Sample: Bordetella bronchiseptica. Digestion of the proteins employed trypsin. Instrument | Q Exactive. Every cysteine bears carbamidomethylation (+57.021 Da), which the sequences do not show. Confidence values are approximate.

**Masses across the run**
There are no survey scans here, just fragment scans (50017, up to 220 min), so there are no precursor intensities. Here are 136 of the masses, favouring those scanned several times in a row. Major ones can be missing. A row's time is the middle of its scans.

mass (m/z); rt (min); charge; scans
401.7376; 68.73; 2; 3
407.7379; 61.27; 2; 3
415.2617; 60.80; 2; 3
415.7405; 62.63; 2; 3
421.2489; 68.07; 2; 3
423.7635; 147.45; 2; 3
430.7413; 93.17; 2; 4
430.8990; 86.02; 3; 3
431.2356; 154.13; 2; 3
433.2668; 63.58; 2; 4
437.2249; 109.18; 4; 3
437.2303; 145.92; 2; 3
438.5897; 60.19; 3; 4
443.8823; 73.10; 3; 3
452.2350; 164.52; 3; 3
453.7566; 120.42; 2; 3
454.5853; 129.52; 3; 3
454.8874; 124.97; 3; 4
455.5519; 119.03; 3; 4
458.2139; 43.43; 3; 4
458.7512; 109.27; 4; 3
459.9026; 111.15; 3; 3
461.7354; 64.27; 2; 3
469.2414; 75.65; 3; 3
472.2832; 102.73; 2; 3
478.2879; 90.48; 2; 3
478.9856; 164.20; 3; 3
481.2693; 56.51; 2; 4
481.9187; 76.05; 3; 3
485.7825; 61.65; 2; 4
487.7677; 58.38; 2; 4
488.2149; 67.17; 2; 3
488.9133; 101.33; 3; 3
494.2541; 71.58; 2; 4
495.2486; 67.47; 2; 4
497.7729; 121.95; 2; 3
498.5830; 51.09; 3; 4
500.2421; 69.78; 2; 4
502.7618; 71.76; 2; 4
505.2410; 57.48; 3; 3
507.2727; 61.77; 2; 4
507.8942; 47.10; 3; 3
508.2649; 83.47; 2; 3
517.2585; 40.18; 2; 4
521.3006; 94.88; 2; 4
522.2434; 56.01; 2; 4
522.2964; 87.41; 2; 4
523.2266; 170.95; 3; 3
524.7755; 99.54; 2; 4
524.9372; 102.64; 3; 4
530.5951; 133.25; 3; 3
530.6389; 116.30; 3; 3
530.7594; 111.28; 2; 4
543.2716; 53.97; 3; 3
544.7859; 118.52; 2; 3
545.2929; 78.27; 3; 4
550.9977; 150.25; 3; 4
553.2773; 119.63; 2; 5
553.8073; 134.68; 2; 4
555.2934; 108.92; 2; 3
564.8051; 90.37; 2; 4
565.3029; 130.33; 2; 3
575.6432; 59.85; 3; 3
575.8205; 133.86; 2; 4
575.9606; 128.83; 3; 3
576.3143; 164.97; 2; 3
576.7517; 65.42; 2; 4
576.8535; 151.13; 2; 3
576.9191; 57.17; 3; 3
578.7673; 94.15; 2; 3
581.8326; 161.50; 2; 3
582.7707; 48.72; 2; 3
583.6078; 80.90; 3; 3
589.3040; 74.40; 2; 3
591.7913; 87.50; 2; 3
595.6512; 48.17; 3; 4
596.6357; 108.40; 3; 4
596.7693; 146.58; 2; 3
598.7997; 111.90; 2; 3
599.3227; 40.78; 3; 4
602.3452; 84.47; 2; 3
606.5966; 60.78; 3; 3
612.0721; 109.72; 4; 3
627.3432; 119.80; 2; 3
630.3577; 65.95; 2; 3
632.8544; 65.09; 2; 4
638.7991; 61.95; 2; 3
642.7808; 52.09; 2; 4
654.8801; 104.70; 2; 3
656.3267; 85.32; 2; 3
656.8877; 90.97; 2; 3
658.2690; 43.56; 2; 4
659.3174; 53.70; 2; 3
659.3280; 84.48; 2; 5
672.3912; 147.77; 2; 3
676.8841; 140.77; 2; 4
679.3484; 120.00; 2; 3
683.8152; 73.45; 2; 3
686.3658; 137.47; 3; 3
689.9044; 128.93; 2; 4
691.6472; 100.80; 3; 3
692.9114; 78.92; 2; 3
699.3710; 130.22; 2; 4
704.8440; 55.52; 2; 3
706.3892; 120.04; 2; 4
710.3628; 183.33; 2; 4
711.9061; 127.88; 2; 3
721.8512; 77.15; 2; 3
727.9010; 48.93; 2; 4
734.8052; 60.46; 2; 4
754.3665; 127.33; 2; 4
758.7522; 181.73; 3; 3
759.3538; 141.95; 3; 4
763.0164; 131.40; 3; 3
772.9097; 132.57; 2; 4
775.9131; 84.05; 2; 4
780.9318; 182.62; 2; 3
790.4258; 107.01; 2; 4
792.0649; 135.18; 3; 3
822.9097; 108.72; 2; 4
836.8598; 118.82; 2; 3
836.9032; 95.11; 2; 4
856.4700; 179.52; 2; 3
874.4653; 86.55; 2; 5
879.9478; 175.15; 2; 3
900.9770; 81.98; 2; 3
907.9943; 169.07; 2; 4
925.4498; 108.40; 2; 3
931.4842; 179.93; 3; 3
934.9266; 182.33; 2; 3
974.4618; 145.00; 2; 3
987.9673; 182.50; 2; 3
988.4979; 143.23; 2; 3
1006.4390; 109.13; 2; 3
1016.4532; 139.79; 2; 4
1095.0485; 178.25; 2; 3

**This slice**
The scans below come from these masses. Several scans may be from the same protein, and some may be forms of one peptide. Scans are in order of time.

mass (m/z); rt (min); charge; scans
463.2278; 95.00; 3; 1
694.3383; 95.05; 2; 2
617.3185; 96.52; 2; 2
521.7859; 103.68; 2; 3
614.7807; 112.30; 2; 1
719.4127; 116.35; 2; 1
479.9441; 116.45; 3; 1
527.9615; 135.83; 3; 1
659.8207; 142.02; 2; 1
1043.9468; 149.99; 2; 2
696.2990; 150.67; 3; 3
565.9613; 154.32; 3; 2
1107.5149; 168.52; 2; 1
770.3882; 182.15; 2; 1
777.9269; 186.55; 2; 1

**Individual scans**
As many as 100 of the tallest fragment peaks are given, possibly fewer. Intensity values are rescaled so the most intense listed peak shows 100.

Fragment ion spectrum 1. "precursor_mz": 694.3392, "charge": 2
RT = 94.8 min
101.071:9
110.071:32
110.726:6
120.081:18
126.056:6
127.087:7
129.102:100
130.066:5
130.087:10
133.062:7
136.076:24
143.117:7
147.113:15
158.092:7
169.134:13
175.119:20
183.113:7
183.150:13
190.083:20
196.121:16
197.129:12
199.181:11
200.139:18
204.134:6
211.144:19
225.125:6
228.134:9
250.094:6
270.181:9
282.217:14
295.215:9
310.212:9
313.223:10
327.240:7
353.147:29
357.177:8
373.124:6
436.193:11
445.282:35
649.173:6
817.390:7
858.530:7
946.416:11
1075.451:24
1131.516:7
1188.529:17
Likeliest peptide: AKLEEFCAYTR
Certainty: good, 90%
Source protein: Anthranilate phosphoribosyltransferase (trpD, Q7WEK7)
Labelled peaks:
120.081 → immonium F
136.076 → immonium Y
158.092 → y1-NH3
175.119 → y1
183.113 → b2-NH3
200.139 → b2
295.215 → b3-H2O
313.223 → b3
946.416 → y7
1075.451 → y8
1188.529 → y9

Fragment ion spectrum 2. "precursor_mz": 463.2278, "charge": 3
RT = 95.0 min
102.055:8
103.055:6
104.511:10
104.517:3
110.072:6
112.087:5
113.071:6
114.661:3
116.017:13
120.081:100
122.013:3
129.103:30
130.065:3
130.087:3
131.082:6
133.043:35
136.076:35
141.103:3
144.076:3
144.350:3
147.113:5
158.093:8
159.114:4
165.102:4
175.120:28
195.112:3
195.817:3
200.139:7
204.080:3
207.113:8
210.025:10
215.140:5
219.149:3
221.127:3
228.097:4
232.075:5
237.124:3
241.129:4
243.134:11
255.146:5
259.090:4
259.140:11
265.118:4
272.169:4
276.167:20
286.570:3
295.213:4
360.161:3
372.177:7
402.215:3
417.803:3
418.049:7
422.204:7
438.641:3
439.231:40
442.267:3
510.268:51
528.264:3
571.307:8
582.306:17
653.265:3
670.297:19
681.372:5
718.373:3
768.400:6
Likeliest peptide: AKLEEFCAYTR
Certainty: firm, 99%
Source protein: Anthranilate phosphoribosyltransferase (trpD, Q7WEK7)
Labelled peaks:
102.055 → immonium E
112.087 → immonium R-NH3
120.081 → immonium F
133.043 → immonium C(cam)
136.076 → immonium Y
158.093 → y1-NH3
175.120 → y1
200.139 → b2
204.080 → CA-CO internal
215.140 → LE-CO internal
232.075 → CA internal
237.124 → YT-CO internal
243.134 → LE internal
259.140 → y2-NH3
265.118 → YT internal
276.167 → y2
295.213 → b3-H2O
372.177 → LEE internal
422.204 → y3-NH3
439.231 → y3
442.267 → b4
510.268 → y4
571.307 → b5
653.265 → y5-NH3
670.297 → y5
718.373 → b6

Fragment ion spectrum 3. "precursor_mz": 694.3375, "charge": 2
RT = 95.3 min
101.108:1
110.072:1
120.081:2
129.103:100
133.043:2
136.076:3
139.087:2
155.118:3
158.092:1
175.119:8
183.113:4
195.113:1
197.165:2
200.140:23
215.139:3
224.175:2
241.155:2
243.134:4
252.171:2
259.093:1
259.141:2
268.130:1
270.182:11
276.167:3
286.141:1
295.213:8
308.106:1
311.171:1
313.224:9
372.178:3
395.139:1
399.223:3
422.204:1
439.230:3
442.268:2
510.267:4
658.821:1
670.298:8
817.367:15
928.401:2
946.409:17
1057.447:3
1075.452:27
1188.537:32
Same neutral mass as scan 2, in a different charge state and at about the same time. Shared peaks include scan 2's b2, b4, y1, y2, y3, y4 and y5.
Likeliest peptide: AKLEEFCAYTR
Certainty: firm, 99%
Source protein: Anthranilate phosphoribosyltransferase (trpD, Q7WEK7)
Labelled peaks:
101.108 → immonium K
120.081 → immonium F
133.043 → immonium C(cam)
136.076 → immonium Y
158.092 → y1-NH3
175.119 → y1
183.113 → b2-NH3
200.140 → b2
215.139 → LE-CO internal
243.134 → LE internal
259.093 → EE internal
259.141 → y2-NH3
276.167 → y2
295.213 → b3-H2O
308.106 → FC internal
313.224 → b3
372.178 → LEE internal
395.139 → CAY internal
422.204 → y3-NH3
439.230 → y3
442.268 → b4
510.267 → y4
658.821 → y10(2+)
670.298 → y5
817.367 → y6
928.401 → y7-H2O
946.409 → y7
1057.447 → y8-H2O
1075.452 → y8
1188.537 → y9

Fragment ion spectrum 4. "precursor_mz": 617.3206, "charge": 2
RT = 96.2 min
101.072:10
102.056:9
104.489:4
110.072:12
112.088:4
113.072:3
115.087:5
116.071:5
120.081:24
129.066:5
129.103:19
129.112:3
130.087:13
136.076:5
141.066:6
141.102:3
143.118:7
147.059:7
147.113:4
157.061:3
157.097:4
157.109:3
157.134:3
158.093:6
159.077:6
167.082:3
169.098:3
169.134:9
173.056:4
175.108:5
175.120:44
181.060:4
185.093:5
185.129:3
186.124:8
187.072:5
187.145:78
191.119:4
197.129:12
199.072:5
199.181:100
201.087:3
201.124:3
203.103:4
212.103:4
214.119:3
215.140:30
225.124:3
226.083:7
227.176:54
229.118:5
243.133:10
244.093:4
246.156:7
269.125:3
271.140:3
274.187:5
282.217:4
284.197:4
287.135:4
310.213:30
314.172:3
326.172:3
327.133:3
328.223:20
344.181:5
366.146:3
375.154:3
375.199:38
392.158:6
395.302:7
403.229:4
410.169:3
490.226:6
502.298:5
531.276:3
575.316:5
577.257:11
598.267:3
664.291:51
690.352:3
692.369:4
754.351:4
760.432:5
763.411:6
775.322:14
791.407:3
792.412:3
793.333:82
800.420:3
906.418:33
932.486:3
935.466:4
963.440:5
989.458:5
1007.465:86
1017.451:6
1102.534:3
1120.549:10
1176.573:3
Likeliest peptide: ILTIESSDAER
Certainty: firm, 99%
Source protein: Protein HflC (L490_2998, A0ABR4RCF8)
Labelled peaks:
102.056 → immonium E
112.088 → immonium R-NH3
129.112 → immonium R
157.109 → y1-H2O
158.093 → y1-NH3
159.077 → DA-CO internal
175.120 → y1
187.072 → DA internal
187.145 → LT-CO internal
197.129 → LT-H2O internal
199.181 → a2
201.087 → AE internal
215.140 → LT internal
225.124 → IE-H2O internal
227.176 → b2
243.133 → IE internal
287.135 → y2-NH3
310.213 → b3-H2O
326.172 → TIE-H2O internal
328.223 → b3
344.181 → TIE internal
375.199 → y3
490.226 → y4
577.257 → y5
664.291 → y6
775.322 → y7-H2O
793.333 → y7
906.418 → y8
989.458 → y9-H2O
1007.465 → y9
1102.534 → y10-H2O
1120.549 → y10

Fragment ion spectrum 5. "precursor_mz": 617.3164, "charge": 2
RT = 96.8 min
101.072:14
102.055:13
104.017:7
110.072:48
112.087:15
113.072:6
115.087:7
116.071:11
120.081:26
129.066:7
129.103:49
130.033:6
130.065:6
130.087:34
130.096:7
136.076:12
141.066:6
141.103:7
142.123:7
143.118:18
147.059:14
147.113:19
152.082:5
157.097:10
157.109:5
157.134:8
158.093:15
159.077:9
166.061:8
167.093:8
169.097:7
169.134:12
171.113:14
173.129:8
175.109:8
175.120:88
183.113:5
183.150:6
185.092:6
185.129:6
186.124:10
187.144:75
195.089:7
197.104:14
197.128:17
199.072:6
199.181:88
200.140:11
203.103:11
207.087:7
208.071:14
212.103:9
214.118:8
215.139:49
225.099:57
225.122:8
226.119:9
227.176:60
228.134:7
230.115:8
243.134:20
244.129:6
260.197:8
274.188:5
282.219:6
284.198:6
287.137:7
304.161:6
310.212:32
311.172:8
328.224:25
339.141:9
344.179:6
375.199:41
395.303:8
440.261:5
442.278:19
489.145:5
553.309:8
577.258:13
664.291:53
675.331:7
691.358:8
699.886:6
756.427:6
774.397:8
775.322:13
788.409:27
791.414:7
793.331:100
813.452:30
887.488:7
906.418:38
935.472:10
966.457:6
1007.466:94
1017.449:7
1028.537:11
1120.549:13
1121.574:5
Same precursor as scan 4. Shared peaks include that scan's y1, y3, y5, y6, y7, y8, y9 and y10.
Likeliest peptide: ILTIESSDAER
Certainty: firm, 99%
Source protein: Protein HflC (L490_2998, A0ABR4RCF8)
Labelled peaks:
102.055 → immonium E
112.087 → immonium R-NH3
157.109 → y1-H2O
158.093 → y1-NH3
175.120 → y1
199.181 → a2
227.176 → b2
287.137 → y2-NH3
304.161 → y2
310.212 → b3-H2O
328.224 → b3
344.179 → TIE internal
375.199 → y3
577.258 → y5
664.291 → y6
775.322 → y7-H2O
793.331 → y7
906.418 → y8
1007.466 → y9
1120.549 → y10

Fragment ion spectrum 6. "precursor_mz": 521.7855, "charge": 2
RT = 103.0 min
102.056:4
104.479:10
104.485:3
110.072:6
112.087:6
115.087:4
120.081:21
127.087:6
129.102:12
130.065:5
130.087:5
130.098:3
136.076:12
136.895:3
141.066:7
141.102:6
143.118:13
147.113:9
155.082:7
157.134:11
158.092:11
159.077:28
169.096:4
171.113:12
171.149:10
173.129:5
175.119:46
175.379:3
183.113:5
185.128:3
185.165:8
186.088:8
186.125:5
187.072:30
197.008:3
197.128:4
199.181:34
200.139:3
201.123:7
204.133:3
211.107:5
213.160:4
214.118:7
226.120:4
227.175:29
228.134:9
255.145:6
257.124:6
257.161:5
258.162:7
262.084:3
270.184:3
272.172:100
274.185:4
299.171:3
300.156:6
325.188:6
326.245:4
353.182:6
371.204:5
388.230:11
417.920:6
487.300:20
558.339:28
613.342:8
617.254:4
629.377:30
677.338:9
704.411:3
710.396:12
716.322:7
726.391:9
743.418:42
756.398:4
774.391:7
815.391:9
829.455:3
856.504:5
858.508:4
Likeliest peptide: DALNAAVNVR
Certainty: firm, 99%
Source protein: Protein HflC (L490_2998, A0ABR4RCF8)
Labelled peaks:
112.087 → immonium R-NH3
158.092 → y1-NH3
159.077 → a2
175.119 → y1
187.072 → b2
257.124 → NAA internal
257.161 → y2-NH3
274.185 → y2
299.171 → ALN internal
300.156 → b3
371.204 → y3-NH3
388.230 → y3
487.300 → y4
558.339 → y5
629.377 → y6
726.391 → y7-NH3
743.418 → y7
856.504 → y8
Likely interfering peptide: ILVVDDDPR (2+), giving b2 227.175, y2 272.172, b3 326.245, y5 617.254, y6 716.322, y7 815.391

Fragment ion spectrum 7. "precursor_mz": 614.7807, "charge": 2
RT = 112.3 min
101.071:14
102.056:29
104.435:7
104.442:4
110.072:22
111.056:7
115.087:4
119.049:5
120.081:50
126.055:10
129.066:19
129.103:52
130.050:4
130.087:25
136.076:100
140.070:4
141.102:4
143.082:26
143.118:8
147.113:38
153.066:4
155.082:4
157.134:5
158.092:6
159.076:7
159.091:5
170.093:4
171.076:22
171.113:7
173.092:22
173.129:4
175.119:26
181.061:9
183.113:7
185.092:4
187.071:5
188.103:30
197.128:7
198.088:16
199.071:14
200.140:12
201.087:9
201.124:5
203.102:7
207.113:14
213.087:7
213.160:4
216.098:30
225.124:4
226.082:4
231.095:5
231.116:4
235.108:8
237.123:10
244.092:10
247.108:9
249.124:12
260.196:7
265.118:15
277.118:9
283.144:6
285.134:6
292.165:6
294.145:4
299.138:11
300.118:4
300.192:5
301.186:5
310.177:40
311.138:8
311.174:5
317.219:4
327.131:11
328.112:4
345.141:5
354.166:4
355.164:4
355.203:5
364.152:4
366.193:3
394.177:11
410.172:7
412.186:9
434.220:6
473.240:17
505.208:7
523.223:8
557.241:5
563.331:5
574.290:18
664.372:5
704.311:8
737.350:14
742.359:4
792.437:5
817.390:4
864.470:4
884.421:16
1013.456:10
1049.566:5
Likeliest peptide: NTEFYTYYK
Certainty: firm, 99%
Source protein: Protein HflC (L490_2998, A0ABR4RCF8)
Labelled peaks:
102.056 → immonium E
120.081 → immonium F
129.103 → y1-H2O
130.087 → y1-NH3
136.076 → immonium Y
147.113 → y1
188.103 → a2
198.088 → b2-H2O
199.071 → b2-NH3
216.098 → b2
292.165 → y2-H2O
310.177 → y2
327.131 → b3-H2O
328.112 → b3-NH3
345.141 → b3
394.177 → FYT-H2O internal
412.186 → FYT internal
473.240 → y3
574.290 → y4
737.350 → y5
884.421 → y6
1013.456 → y7

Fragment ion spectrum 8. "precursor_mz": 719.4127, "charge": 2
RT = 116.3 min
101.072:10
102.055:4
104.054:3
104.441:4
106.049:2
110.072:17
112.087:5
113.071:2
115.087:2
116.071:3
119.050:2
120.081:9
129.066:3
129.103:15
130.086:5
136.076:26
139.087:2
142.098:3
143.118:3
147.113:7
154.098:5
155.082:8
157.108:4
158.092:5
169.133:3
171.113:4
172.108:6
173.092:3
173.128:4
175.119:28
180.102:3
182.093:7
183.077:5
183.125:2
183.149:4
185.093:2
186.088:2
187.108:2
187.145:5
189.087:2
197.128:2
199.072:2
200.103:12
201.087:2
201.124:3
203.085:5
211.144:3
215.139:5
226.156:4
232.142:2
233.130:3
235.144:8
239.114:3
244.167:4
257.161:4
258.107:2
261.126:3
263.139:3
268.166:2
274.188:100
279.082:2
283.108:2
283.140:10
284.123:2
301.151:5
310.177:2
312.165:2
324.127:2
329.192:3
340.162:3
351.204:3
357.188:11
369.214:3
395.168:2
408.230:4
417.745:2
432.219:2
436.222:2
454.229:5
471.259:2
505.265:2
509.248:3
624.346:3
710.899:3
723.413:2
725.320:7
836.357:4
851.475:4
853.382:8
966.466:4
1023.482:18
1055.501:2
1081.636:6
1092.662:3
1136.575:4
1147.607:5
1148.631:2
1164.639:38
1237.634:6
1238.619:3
Likeliest peptide: RAEPLGVQVVDVR
Certainty: firm, 99%
Source protein: Protein HflC (L490_2998, A0ABR4RCF8)
Labelled peaks:
101.072 → immonium Q
102.055 → immonium E
112.087 → immonium R-NH3
157.108 → y1-H2O
158.092 → y1-NH3
175.119 → y1
257.161 → y2-NH3
268.166 → PLG internal
274.188 → y2
329.192 → a3
340.162 → b3-NH3
357.188 → b3
471.259 → y4-NH3
624.346 → b6
710.899 → p-NH3(2+)
723.413 → b7
851.475 → b8
1081.636 → y10
1147.607 → b11-NH3
1164.639 → b11

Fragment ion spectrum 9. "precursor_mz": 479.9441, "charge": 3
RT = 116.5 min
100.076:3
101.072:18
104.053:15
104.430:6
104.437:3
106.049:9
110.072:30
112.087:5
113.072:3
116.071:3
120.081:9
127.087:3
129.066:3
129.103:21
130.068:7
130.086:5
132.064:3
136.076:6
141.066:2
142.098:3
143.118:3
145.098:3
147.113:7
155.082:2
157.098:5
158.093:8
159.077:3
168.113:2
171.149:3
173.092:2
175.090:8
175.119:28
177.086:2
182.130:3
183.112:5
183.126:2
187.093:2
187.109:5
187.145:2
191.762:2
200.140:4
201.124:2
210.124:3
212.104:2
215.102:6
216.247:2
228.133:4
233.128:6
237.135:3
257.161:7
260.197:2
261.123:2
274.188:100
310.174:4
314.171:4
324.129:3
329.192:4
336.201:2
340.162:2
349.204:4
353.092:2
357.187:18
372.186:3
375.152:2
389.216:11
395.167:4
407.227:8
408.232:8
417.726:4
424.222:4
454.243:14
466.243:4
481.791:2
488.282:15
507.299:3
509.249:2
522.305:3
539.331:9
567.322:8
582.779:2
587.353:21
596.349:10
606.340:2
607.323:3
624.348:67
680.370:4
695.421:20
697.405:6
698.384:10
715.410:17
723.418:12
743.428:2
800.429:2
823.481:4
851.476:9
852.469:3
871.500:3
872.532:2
Same neutral mass as scan 8, in a different charge state and at about the same time. Shared peaks include that scan's b3, b6, b7, b8, y1 and y2.
Likeliest peptide: RAEPLGVQVVDVR
Certainty: firm, 99%
Source protein: Protein HflC (L490_2998, A0ABR4RCF8)
Labelled peaks:
101.072 → immonium Q
112.087 → immonium R-NH3
129.103 → GV-CO internal
157.098 → GV internal
158.093 → y1-NH3
175.119 → y1
187.109 → VD-CO internal
200.140 → VQ-CO internal
215.102 → VD internal
228.133 → VQ internal
257.161 → y2-NH3
274.188 → y2
314.171 → VVD internal
329.192 → a3
340.162 → b3-NH3
349.204 → y6-H2O(2+)
357.187 → b3
372.186 → y3-NH3
389.216 → y3
417.726 → b8-NH3(2+)
454.243 → b4
488.282 → y4
539.331 → a5
567.322 → b5
587.353 → y5
596.349 → a6
606.340 → b6-H2O
607.323 → b6-NH3
624.348 → b6
695.421 → a7
697.405 → y6-H2O
698.384 → y6-NH3
715.410 → y6
723.418 → b7
823.481 → a8
851.476 → b8
871.500 → y8

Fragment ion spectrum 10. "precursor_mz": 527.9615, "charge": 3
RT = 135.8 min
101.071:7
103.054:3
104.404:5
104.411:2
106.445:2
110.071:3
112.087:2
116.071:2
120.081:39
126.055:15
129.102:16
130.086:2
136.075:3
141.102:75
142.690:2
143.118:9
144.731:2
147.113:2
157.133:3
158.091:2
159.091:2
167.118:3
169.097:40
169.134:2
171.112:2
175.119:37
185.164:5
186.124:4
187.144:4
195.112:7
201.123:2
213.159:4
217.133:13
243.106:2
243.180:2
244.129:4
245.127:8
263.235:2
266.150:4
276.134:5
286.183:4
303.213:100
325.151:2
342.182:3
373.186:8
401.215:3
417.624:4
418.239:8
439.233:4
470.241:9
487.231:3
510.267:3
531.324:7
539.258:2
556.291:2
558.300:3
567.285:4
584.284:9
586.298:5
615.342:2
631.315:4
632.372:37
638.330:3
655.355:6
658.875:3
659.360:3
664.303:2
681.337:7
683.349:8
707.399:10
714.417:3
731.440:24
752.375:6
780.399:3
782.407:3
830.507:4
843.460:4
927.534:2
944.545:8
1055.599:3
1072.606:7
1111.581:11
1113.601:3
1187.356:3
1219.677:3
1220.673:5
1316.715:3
Likeliest peptide: APPPFQNVVTLDKR
Certainty: firm, 99%
Source protein: Protein HflC (L490_2998, A0ABR4RCF8)
Labelled peaks:
101.071 → immonium Q
112.087 → immonium R-NH3
120.081 → immonium F
141.102 → a2
158.091 → y1-NH3
167.118 → PP-CO internal
169.097 → b2
175.119 → y1
195.112 → PP internal
201.123 → VT internal
217.133 → PF-CO internal
243.106 → QN internal
244.129 → DK internal
245.127 → PF internal
266.150 → b3
276.134 → FQ internal
286.183 → y2-NH3
303.213 → y2
342.182 → PPF internal
373.186 → PFQ internal
401.215 → y3-NH3
418.239 → y3
439.233 → PPPF internal
470.241 → PPFQ internal
487.231 → PFQN internal
510.267 → b5
531.324 → y4
584.284 → PPFQN internal
586.298 → PFQNV internal
615.342 → y5-NH3
632.372 → y5
638.330 → b6
658.875 → y11(2+)
681.337 → PPPFQN internal
683.349 → PPFQNV internal
707.399 → y12(2+)
714.417 → y6-NH3
731.440 → y6
752.375 → b7
830.507 → y7
944.545 → y8
1072.606 → y9
1219.677 → y10

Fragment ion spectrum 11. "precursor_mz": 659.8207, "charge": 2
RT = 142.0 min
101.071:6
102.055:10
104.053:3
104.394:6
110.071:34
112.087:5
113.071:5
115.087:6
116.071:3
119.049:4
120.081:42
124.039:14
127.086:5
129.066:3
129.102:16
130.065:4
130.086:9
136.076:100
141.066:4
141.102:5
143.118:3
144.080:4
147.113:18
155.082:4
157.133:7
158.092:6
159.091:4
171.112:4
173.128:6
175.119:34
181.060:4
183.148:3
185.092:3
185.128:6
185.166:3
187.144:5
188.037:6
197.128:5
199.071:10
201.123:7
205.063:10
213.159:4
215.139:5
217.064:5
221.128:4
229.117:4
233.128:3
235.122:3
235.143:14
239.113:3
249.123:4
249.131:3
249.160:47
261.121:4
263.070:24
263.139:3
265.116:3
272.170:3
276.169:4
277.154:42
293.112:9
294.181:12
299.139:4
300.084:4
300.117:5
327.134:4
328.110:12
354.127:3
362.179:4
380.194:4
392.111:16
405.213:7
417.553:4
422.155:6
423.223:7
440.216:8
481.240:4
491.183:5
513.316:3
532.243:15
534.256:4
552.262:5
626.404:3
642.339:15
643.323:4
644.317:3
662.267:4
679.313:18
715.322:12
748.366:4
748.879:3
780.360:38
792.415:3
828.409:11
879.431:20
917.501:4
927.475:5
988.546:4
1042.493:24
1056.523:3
Likeliest peptide: LYYVTFGGNER
Certainty: good, 90%
Source protein: Protein HflC (L490_2998, A0ABR4RCF8)
Labelled peaks:
102.055 → immonium E
112.087 → immonium R-NH3
120.081 → immonium F
136.076 → immonium Y
158.092 → y1-NH3
173.128 → VT-CO internal
175.119 → y1
201.123 → VT internal
221.128 → TF-CO internal
235.143 → YV-CO internal
249.123 → TF internal
249.160 → a2
263.139 → YV internal
277.154 → b2
299.139 → YY-CO internal
327.134 → YY internal
405.213 → VTFG internal
440.216 → b3
532.243 → y5
679.313 → y6
780.360 → y7
879.431 → y8
1042.493 → y9
Likely interfering peptide: M[Oxidation]DEVIYEEFK (2+), giving y1 147.113, b2 263.070, y2 294.181, b3 392.111, y3 423.223, y4 552.262, y6 828.409, y7 927.475, y8 1056.523

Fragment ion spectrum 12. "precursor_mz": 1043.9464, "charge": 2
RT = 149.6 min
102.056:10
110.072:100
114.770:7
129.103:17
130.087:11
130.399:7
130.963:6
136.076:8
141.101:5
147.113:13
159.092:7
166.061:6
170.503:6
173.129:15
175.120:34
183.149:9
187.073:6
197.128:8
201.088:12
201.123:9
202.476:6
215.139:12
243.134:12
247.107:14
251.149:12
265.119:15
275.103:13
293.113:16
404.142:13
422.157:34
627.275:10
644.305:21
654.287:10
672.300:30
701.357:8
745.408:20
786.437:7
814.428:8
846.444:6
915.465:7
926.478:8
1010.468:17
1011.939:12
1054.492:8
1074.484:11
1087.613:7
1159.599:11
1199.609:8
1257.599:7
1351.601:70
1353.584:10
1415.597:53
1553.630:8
Likeliest peptide: EYEIHPEDYGLSM[Oxidation]MSNR
Certainty: tentative, 50%
Next best: EYEIHPEDYGLSMM[Oxidation]SNR, tentative, 40%
Source protein: Anthranilate phosphoribosyltransferase (trpD, Q7WEK7)
Labelled peaks (best match):
102.056 → a1
110.072 → immonium H
136.076 → immonium Y
173.129 → LS-CO internal
175.120 → y1
201.123 → LS internal
215.139 → EI-CO internal
243.134 → EI internal
251.149 → IH internal
265.119 → a2
275.103 → b2-H2O
293.113 → b2
404.142 → b3-H2O
422.157 → b3
644.305 → a5
654.287 → b5-H2O
672.300 → b5
1010.468 → y9-CH4SO
1351.601 → y12-CH4SO
1415.597 → y12

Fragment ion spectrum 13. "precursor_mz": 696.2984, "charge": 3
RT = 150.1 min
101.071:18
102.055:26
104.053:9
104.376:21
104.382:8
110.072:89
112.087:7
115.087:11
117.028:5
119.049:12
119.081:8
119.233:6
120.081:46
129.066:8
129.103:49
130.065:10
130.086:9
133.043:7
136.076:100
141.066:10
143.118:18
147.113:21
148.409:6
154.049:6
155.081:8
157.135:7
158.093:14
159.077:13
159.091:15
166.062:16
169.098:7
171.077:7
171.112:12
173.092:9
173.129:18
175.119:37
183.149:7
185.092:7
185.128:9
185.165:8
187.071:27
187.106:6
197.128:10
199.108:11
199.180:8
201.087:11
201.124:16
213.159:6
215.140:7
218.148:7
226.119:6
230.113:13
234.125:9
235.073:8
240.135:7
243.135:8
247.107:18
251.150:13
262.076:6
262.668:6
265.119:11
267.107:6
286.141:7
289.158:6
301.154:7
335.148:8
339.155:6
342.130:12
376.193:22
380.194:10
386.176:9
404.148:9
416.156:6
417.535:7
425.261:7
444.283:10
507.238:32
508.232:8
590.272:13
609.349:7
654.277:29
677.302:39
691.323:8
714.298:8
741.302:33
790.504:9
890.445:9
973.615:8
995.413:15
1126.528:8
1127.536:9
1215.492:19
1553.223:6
Likeliest peptide: EYEIHPEDYGLSM[Oxidation]MSNR
Certainty: good, 85%
Source protein: Anthranilate phosphoribosyltransferase (trpD, Q7WEK7)
Labelled peaks:
102.055 → a1
104.053 → immonium M
110.072 → immonium H
112.087 → immonium R-NH3
136.076 → immonium Y
158.093 → y1-NH3
175.119 → y1
265.119 → a2
289.158 → y2
342.130 → PED internal
376.193 → y3
380.194 → EIH internal
404.148 → b3-H2O
507.238 → y4
590.272 → y5-CH4SO
654.277 → y5
677.302 → y6-CH4SO
741.302 → y6
995.413 → b8-H2O
1215.492 → b10-H2O

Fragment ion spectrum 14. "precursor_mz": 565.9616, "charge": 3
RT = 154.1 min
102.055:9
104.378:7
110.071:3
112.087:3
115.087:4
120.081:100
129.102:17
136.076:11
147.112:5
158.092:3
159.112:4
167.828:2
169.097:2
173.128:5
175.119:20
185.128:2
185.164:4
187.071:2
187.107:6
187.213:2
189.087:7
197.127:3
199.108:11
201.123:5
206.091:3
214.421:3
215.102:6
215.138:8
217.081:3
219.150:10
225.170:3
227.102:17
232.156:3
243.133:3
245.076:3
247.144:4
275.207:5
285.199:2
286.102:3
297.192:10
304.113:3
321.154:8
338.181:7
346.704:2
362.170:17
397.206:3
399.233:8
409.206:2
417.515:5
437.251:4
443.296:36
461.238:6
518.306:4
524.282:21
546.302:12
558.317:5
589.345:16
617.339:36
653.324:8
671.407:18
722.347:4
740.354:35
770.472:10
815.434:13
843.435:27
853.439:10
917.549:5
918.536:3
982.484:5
Likeliest peptide: RIEFAPEISESVYR
Certainty: firm, 99%
Source protein: Protein HflC (L490_2998, A0ABR4RCF8)
Labelled peaks:
102.055 → immonium E
112.087 → immonium R-NH3
120.081 → immonium F
136.076 → immonium Y
158.092 → y1-NH3
159.112 → SV-CO internal
169.097 → AP internal
173.128 → IS-CO internal
175.119 → y1
187.107 → SV internal
189.087 → SE-CO internal
199.108 → PE-CO internal
201.123 → IS internal
215.138 → IE-CO internal
217.081 → SE internal
227.102 → PE internal
243.133 → IE internal
286.102 → SES-H2O internal
304.113 → SES internal
321.154 → y2-NH3
338.181 → y2
362.170 → y6-NH3(2+)
399.233 → b3
437.251 → y3
461.238 → IEFA internal
518.306 → a4
524.282 → y4
546.302 → b4
589.345 → a5
617.339 → b5
653.324 → y5
722.347 → y6-H2O
740.354 → y6
815.434 → a7
843.435 → b7
853.439 → y7
982.484 → y8

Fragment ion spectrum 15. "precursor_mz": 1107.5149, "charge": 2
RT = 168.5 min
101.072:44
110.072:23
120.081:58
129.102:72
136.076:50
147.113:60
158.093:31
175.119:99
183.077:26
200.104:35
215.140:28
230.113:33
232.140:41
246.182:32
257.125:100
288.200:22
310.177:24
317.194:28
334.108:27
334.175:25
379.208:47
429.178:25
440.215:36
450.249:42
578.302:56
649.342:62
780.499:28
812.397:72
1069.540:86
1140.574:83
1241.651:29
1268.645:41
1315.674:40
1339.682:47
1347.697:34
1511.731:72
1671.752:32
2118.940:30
Likeliest peptide: AQGIM[Oxidation]GEGDAQAGSIYAQAFGR
Certainty: firm, 99%
Source protein: Protein HflC (L490_2998, A0ABR4RCF8)
Labelled peaks:
101.072 → immonium Q
120.081 → immonium F
136.076 → immonium Y
158.093 → y1-NH3
175.119 → y1
183.077 → b2-NH3
200.104 → b2
232.140 → y2
257.125 → b3
334.108 → M[Oxidation]GE internal
379.208 → y3
450.249 → y4
578.302 → y5
649.342 → y6
812.397 → y7
1069.540 → y10
1140.574 → y11
1268.645 → y12
1339.682 → y13
1511.731 → y15

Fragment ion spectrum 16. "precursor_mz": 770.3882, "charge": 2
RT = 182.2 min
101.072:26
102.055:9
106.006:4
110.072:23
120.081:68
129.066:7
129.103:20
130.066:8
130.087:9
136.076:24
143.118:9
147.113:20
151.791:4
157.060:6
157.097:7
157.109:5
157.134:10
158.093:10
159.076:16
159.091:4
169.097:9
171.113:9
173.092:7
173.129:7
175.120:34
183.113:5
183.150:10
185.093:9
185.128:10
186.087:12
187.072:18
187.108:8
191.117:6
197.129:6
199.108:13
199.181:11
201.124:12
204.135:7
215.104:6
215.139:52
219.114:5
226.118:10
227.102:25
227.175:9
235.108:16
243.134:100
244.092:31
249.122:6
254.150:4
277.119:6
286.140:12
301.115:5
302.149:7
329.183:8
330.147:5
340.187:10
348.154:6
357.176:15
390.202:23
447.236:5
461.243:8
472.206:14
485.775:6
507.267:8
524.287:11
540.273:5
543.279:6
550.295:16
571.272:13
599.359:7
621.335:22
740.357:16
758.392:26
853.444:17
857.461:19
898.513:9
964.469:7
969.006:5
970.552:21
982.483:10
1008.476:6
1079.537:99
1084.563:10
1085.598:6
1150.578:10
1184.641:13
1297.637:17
Relative to scan 14, this peptide measures about 156.10 Da lighter. Recurring here: scan 14's y1, y4, y6, y7 and y8. Shifted by that mass: that scan's b3 to 243.134 (b2 here), b4 to 390.202 (b3 here), b5 to 461.243 (b4 here).
Likeliest peptide: IEFAPEISESVYR
Certainty: firm, 99%
Source protein: Protein HflC (L490_2998, A0ABR4RCF8)
Labelled peaks:
102.055 → immonium E
120.081 → immonium F
136.076 → immonium Y
157.109 → y1-H2O
158.093 → y1-NH3
169.097 → AP internal
173.129 → IS-CO internal
175.120 → y1
183.113 → IS-H2O internal
187.108 → SV internal
191.117 → FA-CO internal
199.108 → PE-CO internal
201.124 → IS internal
215.139 → a2
219.114 → FA internal
227.102 → PE internal
243.134 → b2
249.122 → EF-CO internal
277.119 → EF internal
330.147 → EFA-H2O internal
340.187 → PEI internal
348.154 → EFA internal
390.202 → b3
461.243 → b4
524.287 → y4
540.273 → y9(2+)
740.357 → y6
853.444 → y7
964.469 → y8-H2O
982.483 → y8
1079.537 → y9
1150.578 → y10
1297.637 → y11
Likely interfering peptide: DAGLDVIVHAGAAGFK (2+), giving y1 147.113, b2 187.072, b3 244.092, b4 357.176, b5 472.206, y6 550.295, b6 571.272, y7 621.335, y8 758.392, y9 857.461, y10 970.552, y12 1184.641

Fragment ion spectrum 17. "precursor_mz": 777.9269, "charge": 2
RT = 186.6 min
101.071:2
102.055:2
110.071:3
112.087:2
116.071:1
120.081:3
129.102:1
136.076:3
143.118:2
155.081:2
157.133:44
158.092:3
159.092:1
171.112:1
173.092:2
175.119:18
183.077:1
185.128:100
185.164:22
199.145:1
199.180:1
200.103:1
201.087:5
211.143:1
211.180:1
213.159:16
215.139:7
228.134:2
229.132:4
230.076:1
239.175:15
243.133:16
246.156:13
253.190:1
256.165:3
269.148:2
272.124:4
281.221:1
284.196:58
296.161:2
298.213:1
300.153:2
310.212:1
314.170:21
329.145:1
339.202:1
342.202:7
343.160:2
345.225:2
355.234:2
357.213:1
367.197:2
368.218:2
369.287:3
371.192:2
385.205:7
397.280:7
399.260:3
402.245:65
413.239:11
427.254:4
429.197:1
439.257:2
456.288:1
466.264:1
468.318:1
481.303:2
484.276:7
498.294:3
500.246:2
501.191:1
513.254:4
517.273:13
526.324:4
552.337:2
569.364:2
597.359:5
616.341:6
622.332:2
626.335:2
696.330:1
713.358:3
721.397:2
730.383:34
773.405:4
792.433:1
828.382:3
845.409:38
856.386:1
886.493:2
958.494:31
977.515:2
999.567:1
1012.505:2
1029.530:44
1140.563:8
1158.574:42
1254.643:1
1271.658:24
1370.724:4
Likeliest peptide: ALVIEALDNVDGVAR
Certainty: firm, 99%
Source protein: Anthranilate phosphoribosyltransferase (trpD, Q7WEK7)
Labelled peaks:
102.055 → immonium E
112.087 → immonium R-NH3
143.118 → VA-CO internal
157.133 → a2
158.092 → y1-NH3
171.112 → VA internal
173.092 → EA-CO internal
175.119 → y1
183.077 → EA-H2O internal
185.128 → b2
185.164 → LV-CO internal
201.087 → EA internal
213.159 → LV internal
215.139 → IE-CO internal
228.134 → GVA internal
229.132 → y2-NH3
230.076 → DN internal
243.133 → IE internal
246.156 → y2
272.124 → VDG internal
284.196 → b3
296.161 → IEA-H2O internal
300.153 → ALD internal
314.170 → IEA internal
329.145 → DNV internal
342.202 → VIE internal
343.160 → LDN internal
345.225 → y3
369.287 → a4
371.192 → VDGV internal
397.280 → b4
402.245 → y4
413.239 → VIEA internal
427.254 → IEAL internal
429.197 → EALD internal
500.246 → y5-NH3
517.273 → y5
526.324 → b5
569.364 → a6
597.359 → b6
616.341 → y6
713.358 → y7-NH3
730.383 → y7
828.382 → y8-NH3
845.409 → y8
958.494 → y9
1012.505 → y10-NH3
1029.530 → y10
1140.563 → y11-H2O
1158.574 → y11
1271.658 → y12
1370.724 → y13

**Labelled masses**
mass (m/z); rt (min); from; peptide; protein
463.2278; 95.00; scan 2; AKLEEFCAYTR; trpD
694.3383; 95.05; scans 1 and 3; AKLEEFCAYTR; trpD
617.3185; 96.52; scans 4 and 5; ILTIESSDAER; Protein HflC (A0ABR4RCF8)
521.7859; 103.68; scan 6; DALNAAVNVR; Protein HflC (A0ABR4RCF8)
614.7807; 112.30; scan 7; NTEFYTYYK; Protein HflC (A0ABR4RCF8)
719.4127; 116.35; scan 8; RAEPLGVQVVDVR; Protein HflC (A0ABR4RCF8)
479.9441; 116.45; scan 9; RAEPLGVQVVDVR; Protein HflC (A0ABR4RCF8)
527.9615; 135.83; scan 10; APPPFQNVVTLDKR; Protein HflC (A0ABR4RCF8)
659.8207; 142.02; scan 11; LYYVTFGGNER; Protein HflC (A0ABR4RCF8)
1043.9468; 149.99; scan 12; EYEIHPEDYGLSM[Oxidation]MSNR (site uncertain); trpD
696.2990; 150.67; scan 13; EYEIHPEDYGLSM[Oxidation]MSNR; trpD
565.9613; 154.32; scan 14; RIEFAPEISESVYR; Protein HflC (A0ABR4RCF8)
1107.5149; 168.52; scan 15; AQGIM[Oxidation]GEGDAQAGSIYAQAFGR; Protein HflC (A0ABR4RCF8)
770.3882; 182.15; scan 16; IEFAPEISESVYR; Protein HflC (A0ABR4RCF8)
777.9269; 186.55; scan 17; ALVIEALDNVDGVAR; trpD

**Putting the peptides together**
- Scans 1, 2, 3, 12, 13 and 17: 3 peptides of Anthranilate phosphoribosyltransferase (trpD, Q7WEK7). These scans cover residues 249-265, 277-291 and 329-339 of its 343 residues.
- Scans 4, 5, 6, 7, 8, 9, 10, 11, 14, 15 and 16: 9 peptides of Protein HflC (L490_2998, A0ABR4RCF8). These scans cover residues 52-76, 100-110, 122-131, 155-167, 170-183 and 226-256 of its 299 residues.